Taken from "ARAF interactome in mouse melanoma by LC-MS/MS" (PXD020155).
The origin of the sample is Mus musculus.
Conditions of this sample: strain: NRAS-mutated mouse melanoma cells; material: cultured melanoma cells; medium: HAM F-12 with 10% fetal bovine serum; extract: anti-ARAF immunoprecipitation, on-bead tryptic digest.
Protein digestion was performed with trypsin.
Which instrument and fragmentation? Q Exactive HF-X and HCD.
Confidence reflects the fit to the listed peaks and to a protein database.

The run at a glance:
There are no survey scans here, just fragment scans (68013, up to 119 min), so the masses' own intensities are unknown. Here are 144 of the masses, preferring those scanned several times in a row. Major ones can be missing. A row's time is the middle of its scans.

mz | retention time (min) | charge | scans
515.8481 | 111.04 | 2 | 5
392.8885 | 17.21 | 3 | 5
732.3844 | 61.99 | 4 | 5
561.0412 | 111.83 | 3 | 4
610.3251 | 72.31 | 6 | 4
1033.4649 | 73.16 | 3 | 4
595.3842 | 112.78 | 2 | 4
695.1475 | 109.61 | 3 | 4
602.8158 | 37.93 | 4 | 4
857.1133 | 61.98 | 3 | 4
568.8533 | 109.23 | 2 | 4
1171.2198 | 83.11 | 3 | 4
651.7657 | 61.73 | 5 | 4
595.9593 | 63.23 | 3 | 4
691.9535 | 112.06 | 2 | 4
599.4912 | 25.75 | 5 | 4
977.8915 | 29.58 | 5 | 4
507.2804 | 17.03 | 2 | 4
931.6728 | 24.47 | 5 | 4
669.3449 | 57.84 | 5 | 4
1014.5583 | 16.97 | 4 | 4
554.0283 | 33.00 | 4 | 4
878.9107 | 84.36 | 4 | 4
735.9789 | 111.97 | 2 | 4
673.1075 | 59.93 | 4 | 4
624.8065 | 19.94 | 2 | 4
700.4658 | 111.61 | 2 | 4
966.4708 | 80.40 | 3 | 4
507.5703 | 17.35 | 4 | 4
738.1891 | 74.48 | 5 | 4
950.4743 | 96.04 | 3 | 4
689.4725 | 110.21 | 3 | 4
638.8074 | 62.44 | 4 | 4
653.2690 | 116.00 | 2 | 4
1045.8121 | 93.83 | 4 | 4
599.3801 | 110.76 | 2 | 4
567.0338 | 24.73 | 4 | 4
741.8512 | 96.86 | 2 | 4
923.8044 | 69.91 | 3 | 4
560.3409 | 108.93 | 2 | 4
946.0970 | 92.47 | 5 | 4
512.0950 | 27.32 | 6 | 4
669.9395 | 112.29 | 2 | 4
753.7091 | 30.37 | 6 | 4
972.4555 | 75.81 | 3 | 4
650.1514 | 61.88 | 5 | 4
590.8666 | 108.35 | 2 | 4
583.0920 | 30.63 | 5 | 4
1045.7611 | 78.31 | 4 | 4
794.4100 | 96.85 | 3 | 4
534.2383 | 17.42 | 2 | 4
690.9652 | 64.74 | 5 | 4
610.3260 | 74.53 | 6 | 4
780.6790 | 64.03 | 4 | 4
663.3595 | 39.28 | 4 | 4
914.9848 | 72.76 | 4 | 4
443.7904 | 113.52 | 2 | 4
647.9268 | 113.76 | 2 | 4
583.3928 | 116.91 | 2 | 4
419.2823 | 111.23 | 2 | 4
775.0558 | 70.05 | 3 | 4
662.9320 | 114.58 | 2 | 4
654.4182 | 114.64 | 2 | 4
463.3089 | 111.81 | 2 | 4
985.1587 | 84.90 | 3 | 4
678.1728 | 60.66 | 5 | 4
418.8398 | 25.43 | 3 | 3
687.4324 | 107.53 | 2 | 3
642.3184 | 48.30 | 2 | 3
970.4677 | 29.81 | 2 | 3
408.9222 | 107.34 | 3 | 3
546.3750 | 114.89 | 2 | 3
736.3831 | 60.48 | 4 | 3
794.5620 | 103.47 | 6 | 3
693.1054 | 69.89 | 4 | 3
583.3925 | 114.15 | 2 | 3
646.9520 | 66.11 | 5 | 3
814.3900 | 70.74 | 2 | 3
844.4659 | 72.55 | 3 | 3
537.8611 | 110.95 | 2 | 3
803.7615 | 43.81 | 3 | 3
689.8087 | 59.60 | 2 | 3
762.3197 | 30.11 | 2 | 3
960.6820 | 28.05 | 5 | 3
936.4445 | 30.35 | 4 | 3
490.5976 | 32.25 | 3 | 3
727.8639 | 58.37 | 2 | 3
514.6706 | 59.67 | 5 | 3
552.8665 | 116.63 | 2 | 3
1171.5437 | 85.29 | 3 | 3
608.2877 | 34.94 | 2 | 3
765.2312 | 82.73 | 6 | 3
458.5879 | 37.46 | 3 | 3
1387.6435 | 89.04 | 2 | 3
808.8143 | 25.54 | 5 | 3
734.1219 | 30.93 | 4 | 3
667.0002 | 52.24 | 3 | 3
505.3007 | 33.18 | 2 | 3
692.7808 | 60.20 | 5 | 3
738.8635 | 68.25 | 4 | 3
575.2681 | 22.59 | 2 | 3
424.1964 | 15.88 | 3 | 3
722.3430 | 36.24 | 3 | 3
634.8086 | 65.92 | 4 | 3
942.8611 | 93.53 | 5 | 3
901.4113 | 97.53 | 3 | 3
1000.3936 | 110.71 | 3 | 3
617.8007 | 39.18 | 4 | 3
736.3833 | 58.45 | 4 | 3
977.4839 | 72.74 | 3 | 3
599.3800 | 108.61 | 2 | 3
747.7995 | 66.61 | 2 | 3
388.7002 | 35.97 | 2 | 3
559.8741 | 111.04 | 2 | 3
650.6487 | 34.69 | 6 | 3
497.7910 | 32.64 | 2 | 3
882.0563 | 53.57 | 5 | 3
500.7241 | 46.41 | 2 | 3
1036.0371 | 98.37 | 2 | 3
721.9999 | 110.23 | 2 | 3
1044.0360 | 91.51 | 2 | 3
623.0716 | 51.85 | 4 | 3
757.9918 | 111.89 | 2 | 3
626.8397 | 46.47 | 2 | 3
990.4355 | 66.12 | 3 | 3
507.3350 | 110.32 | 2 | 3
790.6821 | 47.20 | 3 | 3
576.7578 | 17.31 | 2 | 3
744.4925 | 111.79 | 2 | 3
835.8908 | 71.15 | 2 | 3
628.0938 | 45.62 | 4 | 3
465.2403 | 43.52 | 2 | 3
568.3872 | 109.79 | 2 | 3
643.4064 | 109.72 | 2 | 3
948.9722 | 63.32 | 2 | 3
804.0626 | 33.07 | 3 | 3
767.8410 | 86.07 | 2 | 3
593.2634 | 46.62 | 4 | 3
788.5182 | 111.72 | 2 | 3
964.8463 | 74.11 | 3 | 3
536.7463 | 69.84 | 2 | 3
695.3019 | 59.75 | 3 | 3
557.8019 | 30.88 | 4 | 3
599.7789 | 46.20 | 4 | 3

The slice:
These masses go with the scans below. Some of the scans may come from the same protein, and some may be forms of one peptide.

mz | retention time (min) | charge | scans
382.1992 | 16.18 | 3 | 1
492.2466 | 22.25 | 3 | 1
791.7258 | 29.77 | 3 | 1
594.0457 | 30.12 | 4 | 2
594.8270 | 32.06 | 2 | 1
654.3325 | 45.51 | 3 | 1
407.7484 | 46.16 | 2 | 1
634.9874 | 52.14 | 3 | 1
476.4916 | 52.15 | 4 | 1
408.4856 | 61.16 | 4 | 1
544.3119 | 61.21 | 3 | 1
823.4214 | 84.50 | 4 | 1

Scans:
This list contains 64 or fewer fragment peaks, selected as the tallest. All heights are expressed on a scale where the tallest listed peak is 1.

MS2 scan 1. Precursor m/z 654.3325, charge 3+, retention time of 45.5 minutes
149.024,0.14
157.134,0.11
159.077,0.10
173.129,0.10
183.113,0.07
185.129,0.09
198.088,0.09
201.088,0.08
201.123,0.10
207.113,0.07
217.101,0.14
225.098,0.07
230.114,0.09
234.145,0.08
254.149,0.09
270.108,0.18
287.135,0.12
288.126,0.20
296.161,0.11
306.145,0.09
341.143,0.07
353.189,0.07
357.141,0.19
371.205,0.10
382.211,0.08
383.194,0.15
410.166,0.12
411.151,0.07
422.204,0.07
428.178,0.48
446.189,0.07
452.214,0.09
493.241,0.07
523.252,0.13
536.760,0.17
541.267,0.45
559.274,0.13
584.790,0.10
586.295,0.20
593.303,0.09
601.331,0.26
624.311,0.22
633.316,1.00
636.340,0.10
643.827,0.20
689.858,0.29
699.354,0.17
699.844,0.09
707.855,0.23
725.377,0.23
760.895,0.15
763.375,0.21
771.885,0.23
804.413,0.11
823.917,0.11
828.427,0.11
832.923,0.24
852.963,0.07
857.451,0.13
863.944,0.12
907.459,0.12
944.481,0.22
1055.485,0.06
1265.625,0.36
Peptide candidates:
1. FSALQQTLPAENTDNRR | confident, 99%
From: Eukaryotic translation initiation factor 4 gamma 1 (Eif4g1, Q6NZJ6)
Interpreted peaks:
- 536.760: y9^2+
- 593.303: y10^2+
- 643.827: y11^2+
- 707.855: y12^2+
- 771.885: y13^2+
- 828.427: y14^2+
- 863.944: y15^2+
- 907.459: y16^2+
- 306.145: b3
- 1055.485: y9-17
- 584.790: y10-17^2+
- 763.375: y13-17^2+
- 207.113: a2

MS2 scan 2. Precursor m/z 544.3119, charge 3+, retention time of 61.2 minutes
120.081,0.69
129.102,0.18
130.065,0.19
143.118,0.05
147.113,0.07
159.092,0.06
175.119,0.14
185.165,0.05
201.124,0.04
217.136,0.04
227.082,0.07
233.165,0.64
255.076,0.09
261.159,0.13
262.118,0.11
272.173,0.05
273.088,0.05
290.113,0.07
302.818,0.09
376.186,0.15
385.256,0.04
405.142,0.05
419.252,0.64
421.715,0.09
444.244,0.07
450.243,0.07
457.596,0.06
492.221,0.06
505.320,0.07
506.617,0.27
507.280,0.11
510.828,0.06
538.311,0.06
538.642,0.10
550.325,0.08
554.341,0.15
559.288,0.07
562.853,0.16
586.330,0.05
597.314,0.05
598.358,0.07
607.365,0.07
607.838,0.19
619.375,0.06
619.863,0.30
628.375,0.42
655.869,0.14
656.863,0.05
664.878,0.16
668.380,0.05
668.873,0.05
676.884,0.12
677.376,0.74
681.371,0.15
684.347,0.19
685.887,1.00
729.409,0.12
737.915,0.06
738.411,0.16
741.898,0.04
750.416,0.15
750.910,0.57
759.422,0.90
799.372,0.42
Peptide candidates:
1. LFDMSGVRLARLPR | confident, 99%
From: WD repeat-containing protein 37 (Wdr37, Q8CBE3)
Interpreted peaks:
- 175.119: y1
- 272.173: y2
- 385.256: y3
- 562.853: y10^2+
- 628.375: y11^2+
- 419.252: y11^3+
- 685.887: y12^2+
- 457.596: y12^3+
- 759.422: y13^2+
- 506.617: y13^3+
- 261.159: b2
- 376.186: b3
- 510.828: y9-17^2+
- 554.341: y10-17^2+
- 619.375: y11-18^2+
- 619.863: y11-17^2+
- 676.884: y12-18^2+
- 677.376: y12-17^2+
- 750.416: y13-18^2+
- 750.910: y13-17^2+
- 233.165: a2
- 538.311: p-18^3+
- 120.081: imm. F
- 538.642: p-18^3+ 13C

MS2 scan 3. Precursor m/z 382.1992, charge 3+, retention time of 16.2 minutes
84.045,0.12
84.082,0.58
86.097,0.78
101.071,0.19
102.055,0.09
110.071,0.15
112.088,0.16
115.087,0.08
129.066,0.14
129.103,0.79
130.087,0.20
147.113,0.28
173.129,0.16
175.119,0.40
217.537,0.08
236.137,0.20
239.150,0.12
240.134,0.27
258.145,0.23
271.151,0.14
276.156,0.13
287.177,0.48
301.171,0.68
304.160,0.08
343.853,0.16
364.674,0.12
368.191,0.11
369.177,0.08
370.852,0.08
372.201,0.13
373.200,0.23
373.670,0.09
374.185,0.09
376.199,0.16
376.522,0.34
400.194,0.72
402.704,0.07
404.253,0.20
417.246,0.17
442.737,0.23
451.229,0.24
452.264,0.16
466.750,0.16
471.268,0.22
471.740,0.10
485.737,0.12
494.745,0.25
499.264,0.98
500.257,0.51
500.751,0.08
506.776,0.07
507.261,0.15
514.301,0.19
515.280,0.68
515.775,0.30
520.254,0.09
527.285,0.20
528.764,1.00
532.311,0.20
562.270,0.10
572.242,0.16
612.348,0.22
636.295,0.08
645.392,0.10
Peptide candidates:
1. AGDRGDRLER | confident, 99%
From: Eukaryotic translation initiation factor 4 gamma 1 (Eif4g1, Q6NZJ6)
Interpreted peaks:
- 175.119: y1
- 304.160: y2
- 417.246: y3
- 287.177: y4^2+
- 373.200: y6^2+
- 301.171: y7^3+
- 129.066: b2
- 400.194: b4
- 572.242: b6
- 364.674: b7^2+
- 485.737: b9^2+
- 442.737: y7-17^2+
- 500.257: y8-17^2+
- 528.764: y9-17^2+
- 101.071: a2
- 372.201: a4
- 376.199: p-18^3+
- 376.522: p-17^3+
- 84.045: imm. E-18
- 86.097: imm. L/I
- 102.055: imm. E
- 112.088: imm. R-17

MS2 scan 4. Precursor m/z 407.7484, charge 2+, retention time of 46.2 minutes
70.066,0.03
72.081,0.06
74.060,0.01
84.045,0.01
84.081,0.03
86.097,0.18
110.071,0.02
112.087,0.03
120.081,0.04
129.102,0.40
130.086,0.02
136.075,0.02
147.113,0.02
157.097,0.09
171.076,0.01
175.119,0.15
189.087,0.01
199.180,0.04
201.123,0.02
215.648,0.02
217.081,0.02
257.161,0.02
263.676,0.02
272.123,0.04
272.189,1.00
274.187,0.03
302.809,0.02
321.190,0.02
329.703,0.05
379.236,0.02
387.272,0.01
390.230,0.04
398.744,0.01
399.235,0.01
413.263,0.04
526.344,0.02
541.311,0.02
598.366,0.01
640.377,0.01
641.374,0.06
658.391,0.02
Peptide candidates: no peptide assigned

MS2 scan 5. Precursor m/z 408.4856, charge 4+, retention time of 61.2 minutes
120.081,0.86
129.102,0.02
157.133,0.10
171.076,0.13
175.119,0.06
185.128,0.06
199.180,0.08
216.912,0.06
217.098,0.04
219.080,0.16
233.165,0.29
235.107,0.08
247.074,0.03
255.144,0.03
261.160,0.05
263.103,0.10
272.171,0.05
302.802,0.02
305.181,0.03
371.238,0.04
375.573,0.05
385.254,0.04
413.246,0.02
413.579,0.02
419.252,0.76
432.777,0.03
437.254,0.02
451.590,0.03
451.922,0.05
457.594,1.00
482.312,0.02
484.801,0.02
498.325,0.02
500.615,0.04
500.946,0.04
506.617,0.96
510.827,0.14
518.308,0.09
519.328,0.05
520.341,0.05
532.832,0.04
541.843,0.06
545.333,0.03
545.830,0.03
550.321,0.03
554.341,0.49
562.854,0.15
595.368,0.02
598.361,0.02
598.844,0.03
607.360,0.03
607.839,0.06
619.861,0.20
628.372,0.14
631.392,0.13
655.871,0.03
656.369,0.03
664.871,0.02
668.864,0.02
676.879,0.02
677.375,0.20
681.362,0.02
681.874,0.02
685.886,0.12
Same neutral mass as scan 2, at another charge and at about the same time. Shared peaks include scan 2's y2, y3, y10^2+, y11^2+, y11^3+, y12^2+, y12^3+ and y13^3+.
Peptide candidates:
1. LFDMSGVRLARLPR | confident, 99%
From: WD repeat-containing protein 37 (Wdr37, Q8CBE3)
Interpreted peaks:
- 175.119: y1
- 272.171: y2
- 385.254: y3
- 562.854: y10^2+
- 375.573: y10^3+
- 628.372: y11^2+
- 419.252: y11^3+
- 685.886: y12^2+
- 457.594: y12^3+
- 506.617: y13^3+
- 261.160: b2
- 255.144: y2-17
- 595.368: y5-17
- 432.777: y7-17^2+
- 482.312: y8-17^2+
- 510.827: y9-17^2+
- 554.341: y10-17^2+
- 619.861: y11-17^2+
- 676.879: y12-18^2+
- 677.375: y12-17^2+
- 233.165: a2
- 157.133: int LA-28
- 185.128: int LA
- 219.080: int MS
- 235.107: int FD-28
- 247.074: int DM
- 263.103: int FD
- 120.081: imm. F

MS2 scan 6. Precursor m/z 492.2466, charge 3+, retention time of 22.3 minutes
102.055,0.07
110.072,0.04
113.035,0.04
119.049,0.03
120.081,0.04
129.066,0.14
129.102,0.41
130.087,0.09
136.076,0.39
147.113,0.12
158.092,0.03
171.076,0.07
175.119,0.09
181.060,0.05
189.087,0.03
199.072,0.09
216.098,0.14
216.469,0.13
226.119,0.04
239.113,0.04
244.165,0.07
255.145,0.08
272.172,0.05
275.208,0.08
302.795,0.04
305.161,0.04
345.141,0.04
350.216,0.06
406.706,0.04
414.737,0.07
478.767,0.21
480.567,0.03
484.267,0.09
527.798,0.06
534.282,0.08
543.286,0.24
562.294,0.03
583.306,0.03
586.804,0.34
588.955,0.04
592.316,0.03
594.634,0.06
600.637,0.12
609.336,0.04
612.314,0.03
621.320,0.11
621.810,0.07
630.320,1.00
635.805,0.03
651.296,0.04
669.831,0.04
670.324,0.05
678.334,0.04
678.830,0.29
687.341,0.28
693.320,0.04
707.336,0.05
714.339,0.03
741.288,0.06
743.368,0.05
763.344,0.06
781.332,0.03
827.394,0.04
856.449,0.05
Peptide candidates:
1. TNSSEQERTGLPR | confident, 99%
From: WD repeat-containing protein 37 (Wdr37, Q8CBE3)
Interpreted peaks:
- 175.119: y1
- 272.172: y2
- 350.216: y6^2+
- 414.737: y7^2+
- 478.767: y8^2+
- 543.286: y9^2+
- 586.804: y10^2+
- 630.320: y11^2+
- 687.341: y12^2+
- 216.098: b2
- 158.092: y1-17
- 255.145: y2-17
- 534.282: y9-18^2+
- 621.320: y11-18^2+
- 621.810: y11-17^2+
- 678.334: y12-18^2+
- 678.830: y12-17^2+
- 199.072: b2-17
- 345.141: int SEQ
- 102.055: imm. E

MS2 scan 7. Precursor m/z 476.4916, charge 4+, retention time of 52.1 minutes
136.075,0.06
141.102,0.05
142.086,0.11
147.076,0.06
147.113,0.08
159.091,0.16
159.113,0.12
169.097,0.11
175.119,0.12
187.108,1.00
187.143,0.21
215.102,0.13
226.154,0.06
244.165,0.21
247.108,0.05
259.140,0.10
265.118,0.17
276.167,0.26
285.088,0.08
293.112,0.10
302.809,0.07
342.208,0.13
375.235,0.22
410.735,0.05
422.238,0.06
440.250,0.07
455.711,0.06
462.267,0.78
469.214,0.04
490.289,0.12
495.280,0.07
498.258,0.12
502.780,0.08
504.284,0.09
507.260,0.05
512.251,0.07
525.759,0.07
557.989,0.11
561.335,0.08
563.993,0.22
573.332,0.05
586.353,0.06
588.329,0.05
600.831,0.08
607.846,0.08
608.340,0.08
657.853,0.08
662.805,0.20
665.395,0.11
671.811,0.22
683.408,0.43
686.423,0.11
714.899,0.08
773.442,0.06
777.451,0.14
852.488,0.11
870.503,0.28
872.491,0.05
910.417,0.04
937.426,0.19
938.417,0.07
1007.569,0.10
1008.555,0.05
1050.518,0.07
Peptide candidates:
1. EYIGHRDGIWDVSVTR | probable, 90%
From: WD repeat-containing protein 37 (Wdr37, Q8CBE3)
Interpreted peaks:
- 175.119: y1
- 276.167: y2
- 375.235: y3
- 462.267: y4
- 561.335: y5
- 293.112: b2
- 671.811: b11^2+
- 259.140: y2-17
- 910.417: b8-18
- 455.711: b8-18^2+
- 512.251: b9-18^2+
- 662.805: b11-18^2+
- 265.118: a2
- 136.075: imm. Y
- 159.091: imm. W

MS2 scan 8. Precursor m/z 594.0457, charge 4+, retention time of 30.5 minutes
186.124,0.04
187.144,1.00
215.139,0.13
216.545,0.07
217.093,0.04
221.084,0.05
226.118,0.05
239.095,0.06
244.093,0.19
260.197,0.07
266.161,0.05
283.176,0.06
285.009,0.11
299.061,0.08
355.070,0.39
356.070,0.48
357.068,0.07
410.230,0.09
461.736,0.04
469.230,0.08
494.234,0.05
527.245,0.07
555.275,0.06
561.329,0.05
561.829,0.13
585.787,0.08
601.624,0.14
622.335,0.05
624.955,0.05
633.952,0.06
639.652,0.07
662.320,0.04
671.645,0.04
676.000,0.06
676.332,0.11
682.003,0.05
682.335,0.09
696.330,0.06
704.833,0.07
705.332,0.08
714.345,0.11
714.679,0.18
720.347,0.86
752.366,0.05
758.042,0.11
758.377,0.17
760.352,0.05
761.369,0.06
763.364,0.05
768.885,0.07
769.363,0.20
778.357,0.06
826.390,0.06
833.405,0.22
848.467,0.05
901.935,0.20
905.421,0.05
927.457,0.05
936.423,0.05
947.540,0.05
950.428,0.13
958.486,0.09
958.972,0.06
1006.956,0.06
Peptide candidates:
1. TIDQIHKEAEMEEHREHIK | confident, 99%
From: Eukaryotic translation initiation factor 4 gamma 1 (Eif4g1, Q6NZJ6)
Interpreted peaks:
- 260.197: y2
- 410.230: y6^2+
- 704.833: y11^2+
- 769.363: y12^2+
- 833.405: y13^2+
- 901.935: y14^2+
- 601.624: y14^3+
- 958.486: y15^2+
- 682.003: y16^3+
- 720.347: y17^3+
- 758.042: y18^3+
- 215.139: b2
- 705.332: b17^3+
- 696.330: y11-17^2+
- 760.352: y12-18^2+
- 187.144: a2
- 244.093: int DQ
- 266.161: int HK
- 494.234: int DQIH
- 682.335: y16^3+ 13C
- 758.377: y18^3+ 13C

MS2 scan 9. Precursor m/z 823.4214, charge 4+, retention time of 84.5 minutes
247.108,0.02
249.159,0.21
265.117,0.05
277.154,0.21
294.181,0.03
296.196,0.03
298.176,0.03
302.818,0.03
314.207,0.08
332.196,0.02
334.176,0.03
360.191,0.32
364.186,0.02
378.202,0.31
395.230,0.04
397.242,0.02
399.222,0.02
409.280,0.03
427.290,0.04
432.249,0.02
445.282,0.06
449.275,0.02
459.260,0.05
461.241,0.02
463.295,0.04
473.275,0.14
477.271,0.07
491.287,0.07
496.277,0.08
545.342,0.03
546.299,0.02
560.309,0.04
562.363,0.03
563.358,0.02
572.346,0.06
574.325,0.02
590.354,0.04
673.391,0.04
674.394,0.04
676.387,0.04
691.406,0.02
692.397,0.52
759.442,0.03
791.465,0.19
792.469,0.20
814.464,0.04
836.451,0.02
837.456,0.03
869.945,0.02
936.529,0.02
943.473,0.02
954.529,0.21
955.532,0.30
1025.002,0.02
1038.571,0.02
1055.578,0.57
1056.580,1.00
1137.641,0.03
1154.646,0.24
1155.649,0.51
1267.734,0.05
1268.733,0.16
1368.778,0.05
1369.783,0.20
Peptide candidates:
1. VTYKAPVPTGEVYFADSFDRGSLSGWILSK | possible, 60%
From: Calnexin (Canx, P35564), if the peptide is right
Interpreted peaks:
- 943.473: y17^2+
- 1025.002: y18^2+
- 364.186: b3
- 759.442: b7
- 869.945: b16^2+
- 546.299: b5-17
Likely co-fragmented peptide: LYTLVTYVPVTTFK (2+, m/z 822.97): b2 277.154, y2 294.181, b3 378.202, y3 395.230, b4 491.287, y4 496.277, b5 590.354, y6 692.397, y7 791.465, y8 954.529, y9 1055.578, y10 1154.646, y11 1267.734, y12 1368.778

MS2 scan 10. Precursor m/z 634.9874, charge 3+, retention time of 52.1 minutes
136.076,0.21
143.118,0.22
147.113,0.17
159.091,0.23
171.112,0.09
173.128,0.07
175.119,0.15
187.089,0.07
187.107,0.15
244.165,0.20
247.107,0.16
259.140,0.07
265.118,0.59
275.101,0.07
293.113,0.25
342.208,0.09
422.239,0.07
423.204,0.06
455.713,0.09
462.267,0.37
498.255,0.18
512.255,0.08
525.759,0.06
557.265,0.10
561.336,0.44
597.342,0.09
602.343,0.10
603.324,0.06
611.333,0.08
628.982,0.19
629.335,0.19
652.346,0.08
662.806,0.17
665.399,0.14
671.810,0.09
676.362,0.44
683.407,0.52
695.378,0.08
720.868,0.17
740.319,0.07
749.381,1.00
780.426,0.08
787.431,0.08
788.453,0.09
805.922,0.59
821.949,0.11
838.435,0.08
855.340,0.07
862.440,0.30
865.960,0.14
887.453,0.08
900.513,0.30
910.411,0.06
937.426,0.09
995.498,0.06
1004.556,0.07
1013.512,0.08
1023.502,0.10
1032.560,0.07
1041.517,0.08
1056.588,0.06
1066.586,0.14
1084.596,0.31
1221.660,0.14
Same neutral mass as scan 7, in a different charge state and at about the same time. Shared peaks include scan 7's b2, b11^2+, y1, y4 and y5.
Peptide candidates:
1. EYIGHRDGIWDVSVTR | confident, 99%
From: WD repeat-containing protein 37 (Wdr37, Q8CBE3)
Interpreted peaks:
- 175.119: y1
- 462.267: y4
- 561.336: y5
- 676.362: y6
- 862.440: y7
- 652.346: y11^2+
- 720.868: y12^2+
- 749.381: y13^2+
- 805.922: y14^2+
- 887.453: y15^2+
- 293.113: b2
- 1041.517: b9
- 671.810: b11^2+
- 259.140: y2-17
- 275.101: b2-18
- 910.411: b8-18
- 455.713: b8-18^2+
- 1023.502: b9-18
- 512.255: b9-18^2+
- 662.806: b11-18^2+
- 265.118: a2
- 1013.512: a9
- 628.982: p-18^3+
- 143.118: int IG-28
- 171.112: int IG
- 187.107: int VS
- 136.076: imm. Y
- 159.091: imm. W
Likely co-fragmented peptide: DVTTRITLPSHPALGTPK (3+, m/z 635.36): y1 147.113, y2 244.165, y7 683.407, b7 787.431, b8 900.513, y10 1004.556, b10 1084.596, b11 1221.660

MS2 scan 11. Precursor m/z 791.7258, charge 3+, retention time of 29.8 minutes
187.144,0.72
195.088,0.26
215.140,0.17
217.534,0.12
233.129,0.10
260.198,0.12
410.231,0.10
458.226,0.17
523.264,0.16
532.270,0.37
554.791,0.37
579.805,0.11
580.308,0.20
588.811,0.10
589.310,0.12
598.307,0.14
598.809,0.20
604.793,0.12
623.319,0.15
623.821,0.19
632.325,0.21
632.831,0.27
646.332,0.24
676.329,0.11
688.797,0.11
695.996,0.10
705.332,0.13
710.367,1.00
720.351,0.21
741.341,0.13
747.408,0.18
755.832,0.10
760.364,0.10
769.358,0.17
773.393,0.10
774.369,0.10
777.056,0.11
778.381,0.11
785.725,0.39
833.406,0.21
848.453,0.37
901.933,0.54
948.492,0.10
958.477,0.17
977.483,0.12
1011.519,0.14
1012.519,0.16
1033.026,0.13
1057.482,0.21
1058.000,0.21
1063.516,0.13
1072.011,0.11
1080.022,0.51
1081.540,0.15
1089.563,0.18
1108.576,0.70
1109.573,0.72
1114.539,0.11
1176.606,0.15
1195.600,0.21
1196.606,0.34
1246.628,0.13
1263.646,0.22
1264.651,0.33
Same neutral mass as scan 8, at another charge. The peaks in common include scan 8's b2, y2, y6^2+, y12^2+, y13^2+, y14^2+, y15^2+ and y17^3+.
Peptide candidates:
1. TIDQIHKEAEMEEHREHIK | confident, 99%
From: Eukaryotic translation initiation factor 4 gamma 1 (Eif4g1, Q6NZJ6)
Interpreted peaks:
- 260.198: y2
- 410.231: y6^2+
- 948.492: y7
- 604.793: y9^2+
- 769.358: y12^2+
- 833.406: y13^2+
- 901.933: y14^2+
- 958.477: y15^2+
- 1080.022: y17^2+
- 720.351: y17^3+
- 215.140: b2
- 458.226: b4
- 1057.482: b17^2+
- 760.364: y12-18^2+
- 187.144: a2
- 785.725: p-18^3+
Likely co-fragmented peptide: GHLSRPEAQSLSPYTTSANRAK (3+, m/z 791.08): b2 195.088, y7 747.408, y9 1011.519, y10 1108.576, b11 1176.606, y11 1195.600, b12 1263.646

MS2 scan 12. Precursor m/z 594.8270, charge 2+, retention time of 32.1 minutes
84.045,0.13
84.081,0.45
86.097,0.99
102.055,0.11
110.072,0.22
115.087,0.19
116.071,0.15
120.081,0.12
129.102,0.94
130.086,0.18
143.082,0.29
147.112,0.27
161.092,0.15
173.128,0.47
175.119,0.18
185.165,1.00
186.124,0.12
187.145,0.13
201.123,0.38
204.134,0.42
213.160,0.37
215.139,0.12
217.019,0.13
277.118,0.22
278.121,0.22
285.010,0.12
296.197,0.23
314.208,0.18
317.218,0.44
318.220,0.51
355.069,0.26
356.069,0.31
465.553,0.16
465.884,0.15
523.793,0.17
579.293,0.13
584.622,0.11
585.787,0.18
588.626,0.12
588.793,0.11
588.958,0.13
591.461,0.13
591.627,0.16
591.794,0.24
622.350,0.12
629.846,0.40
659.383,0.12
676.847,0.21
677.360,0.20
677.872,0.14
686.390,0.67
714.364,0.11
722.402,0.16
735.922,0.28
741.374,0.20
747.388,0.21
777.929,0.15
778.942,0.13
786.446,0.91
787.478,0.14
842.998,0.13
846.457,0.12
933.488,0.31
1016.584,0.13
Peptide candidates:
1. AALSVDEVEKK | confident, 99%
From: Eukaryotic translation initiation factor 4 gamma 1 (Eif4g1, Q6NZJ6)
Interpreted peaks:
- 147.112: y1
- 747.388: y6
- 846.457: y7
- 933.488: y8
- 523.793: y9^2+
- 143.082: b2
- 129.102: y1-18
- 130.086: y1-17
- 115.087: a2
- 84.045: imm. E-18
- 84.081: imm. K-17
- 86.097: imm. L/I
- 102.055: imm. E
Likely co-fragmented peptide: VLTVINQTQKENLRK (3+, m/z 595.35): b2 213.160, b3 314.208, y5 659.383, y6 787.478, y8 1016.584

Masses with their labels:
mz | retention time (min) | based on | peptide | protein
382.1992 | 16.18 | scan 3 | AGDRGDRLER | Eif4g1
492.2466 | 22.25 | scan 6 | TNSSEQERTGLPR | Wdr37
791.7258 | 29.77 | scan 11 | TIDQIHKEAEMEEHREHIK | Eif4g1
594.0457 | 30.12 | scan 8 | TIDQIHKEAEMEEHREHIK | Eif4g1
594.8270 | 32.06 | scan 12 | AALSVDEVEKK | Eif4g1
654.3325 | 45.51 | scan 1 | FSALQQTLPAENTDNRR | Eif4g1
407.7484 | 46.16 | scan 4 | unlabelled | -
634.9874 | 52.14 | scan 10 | EYIGHRDGIWDVSVTR | Wdr37
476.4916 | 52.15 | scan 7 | EYIGHRDGIWDVSVTR | Wdr37
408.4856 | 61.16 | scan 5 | LFDMSGVRLARLPR | Wdr37
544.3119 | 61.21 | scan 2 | LFDMSGVRLARLPR | Wdr37
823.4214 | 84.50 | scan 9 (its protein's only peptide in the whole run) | VTYKAPVPTGEVYFADSFDRGSLSGWILSK (uncertain) | Canx, if the peptide is right (rests on one peptide)

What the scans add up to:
- Scans 1, 3, 8, 11 and 12: 4 peptides of Eukaryotic translation initiation factor 4 gamma 1 (Eif4g1, Q6NZJ6). These scans cover residues 1005-1023, 1125-1141, 1156-1165 and 1235-1245 of its 1600 residues.
- Scans 2, 5, 6, 7 and 10: 3 peptides of WD repeat-containing protein 37 (Wdr37, Q8CBE3). These scans cover residues 28-40, 151-166 and 436-449 of its 496 residues.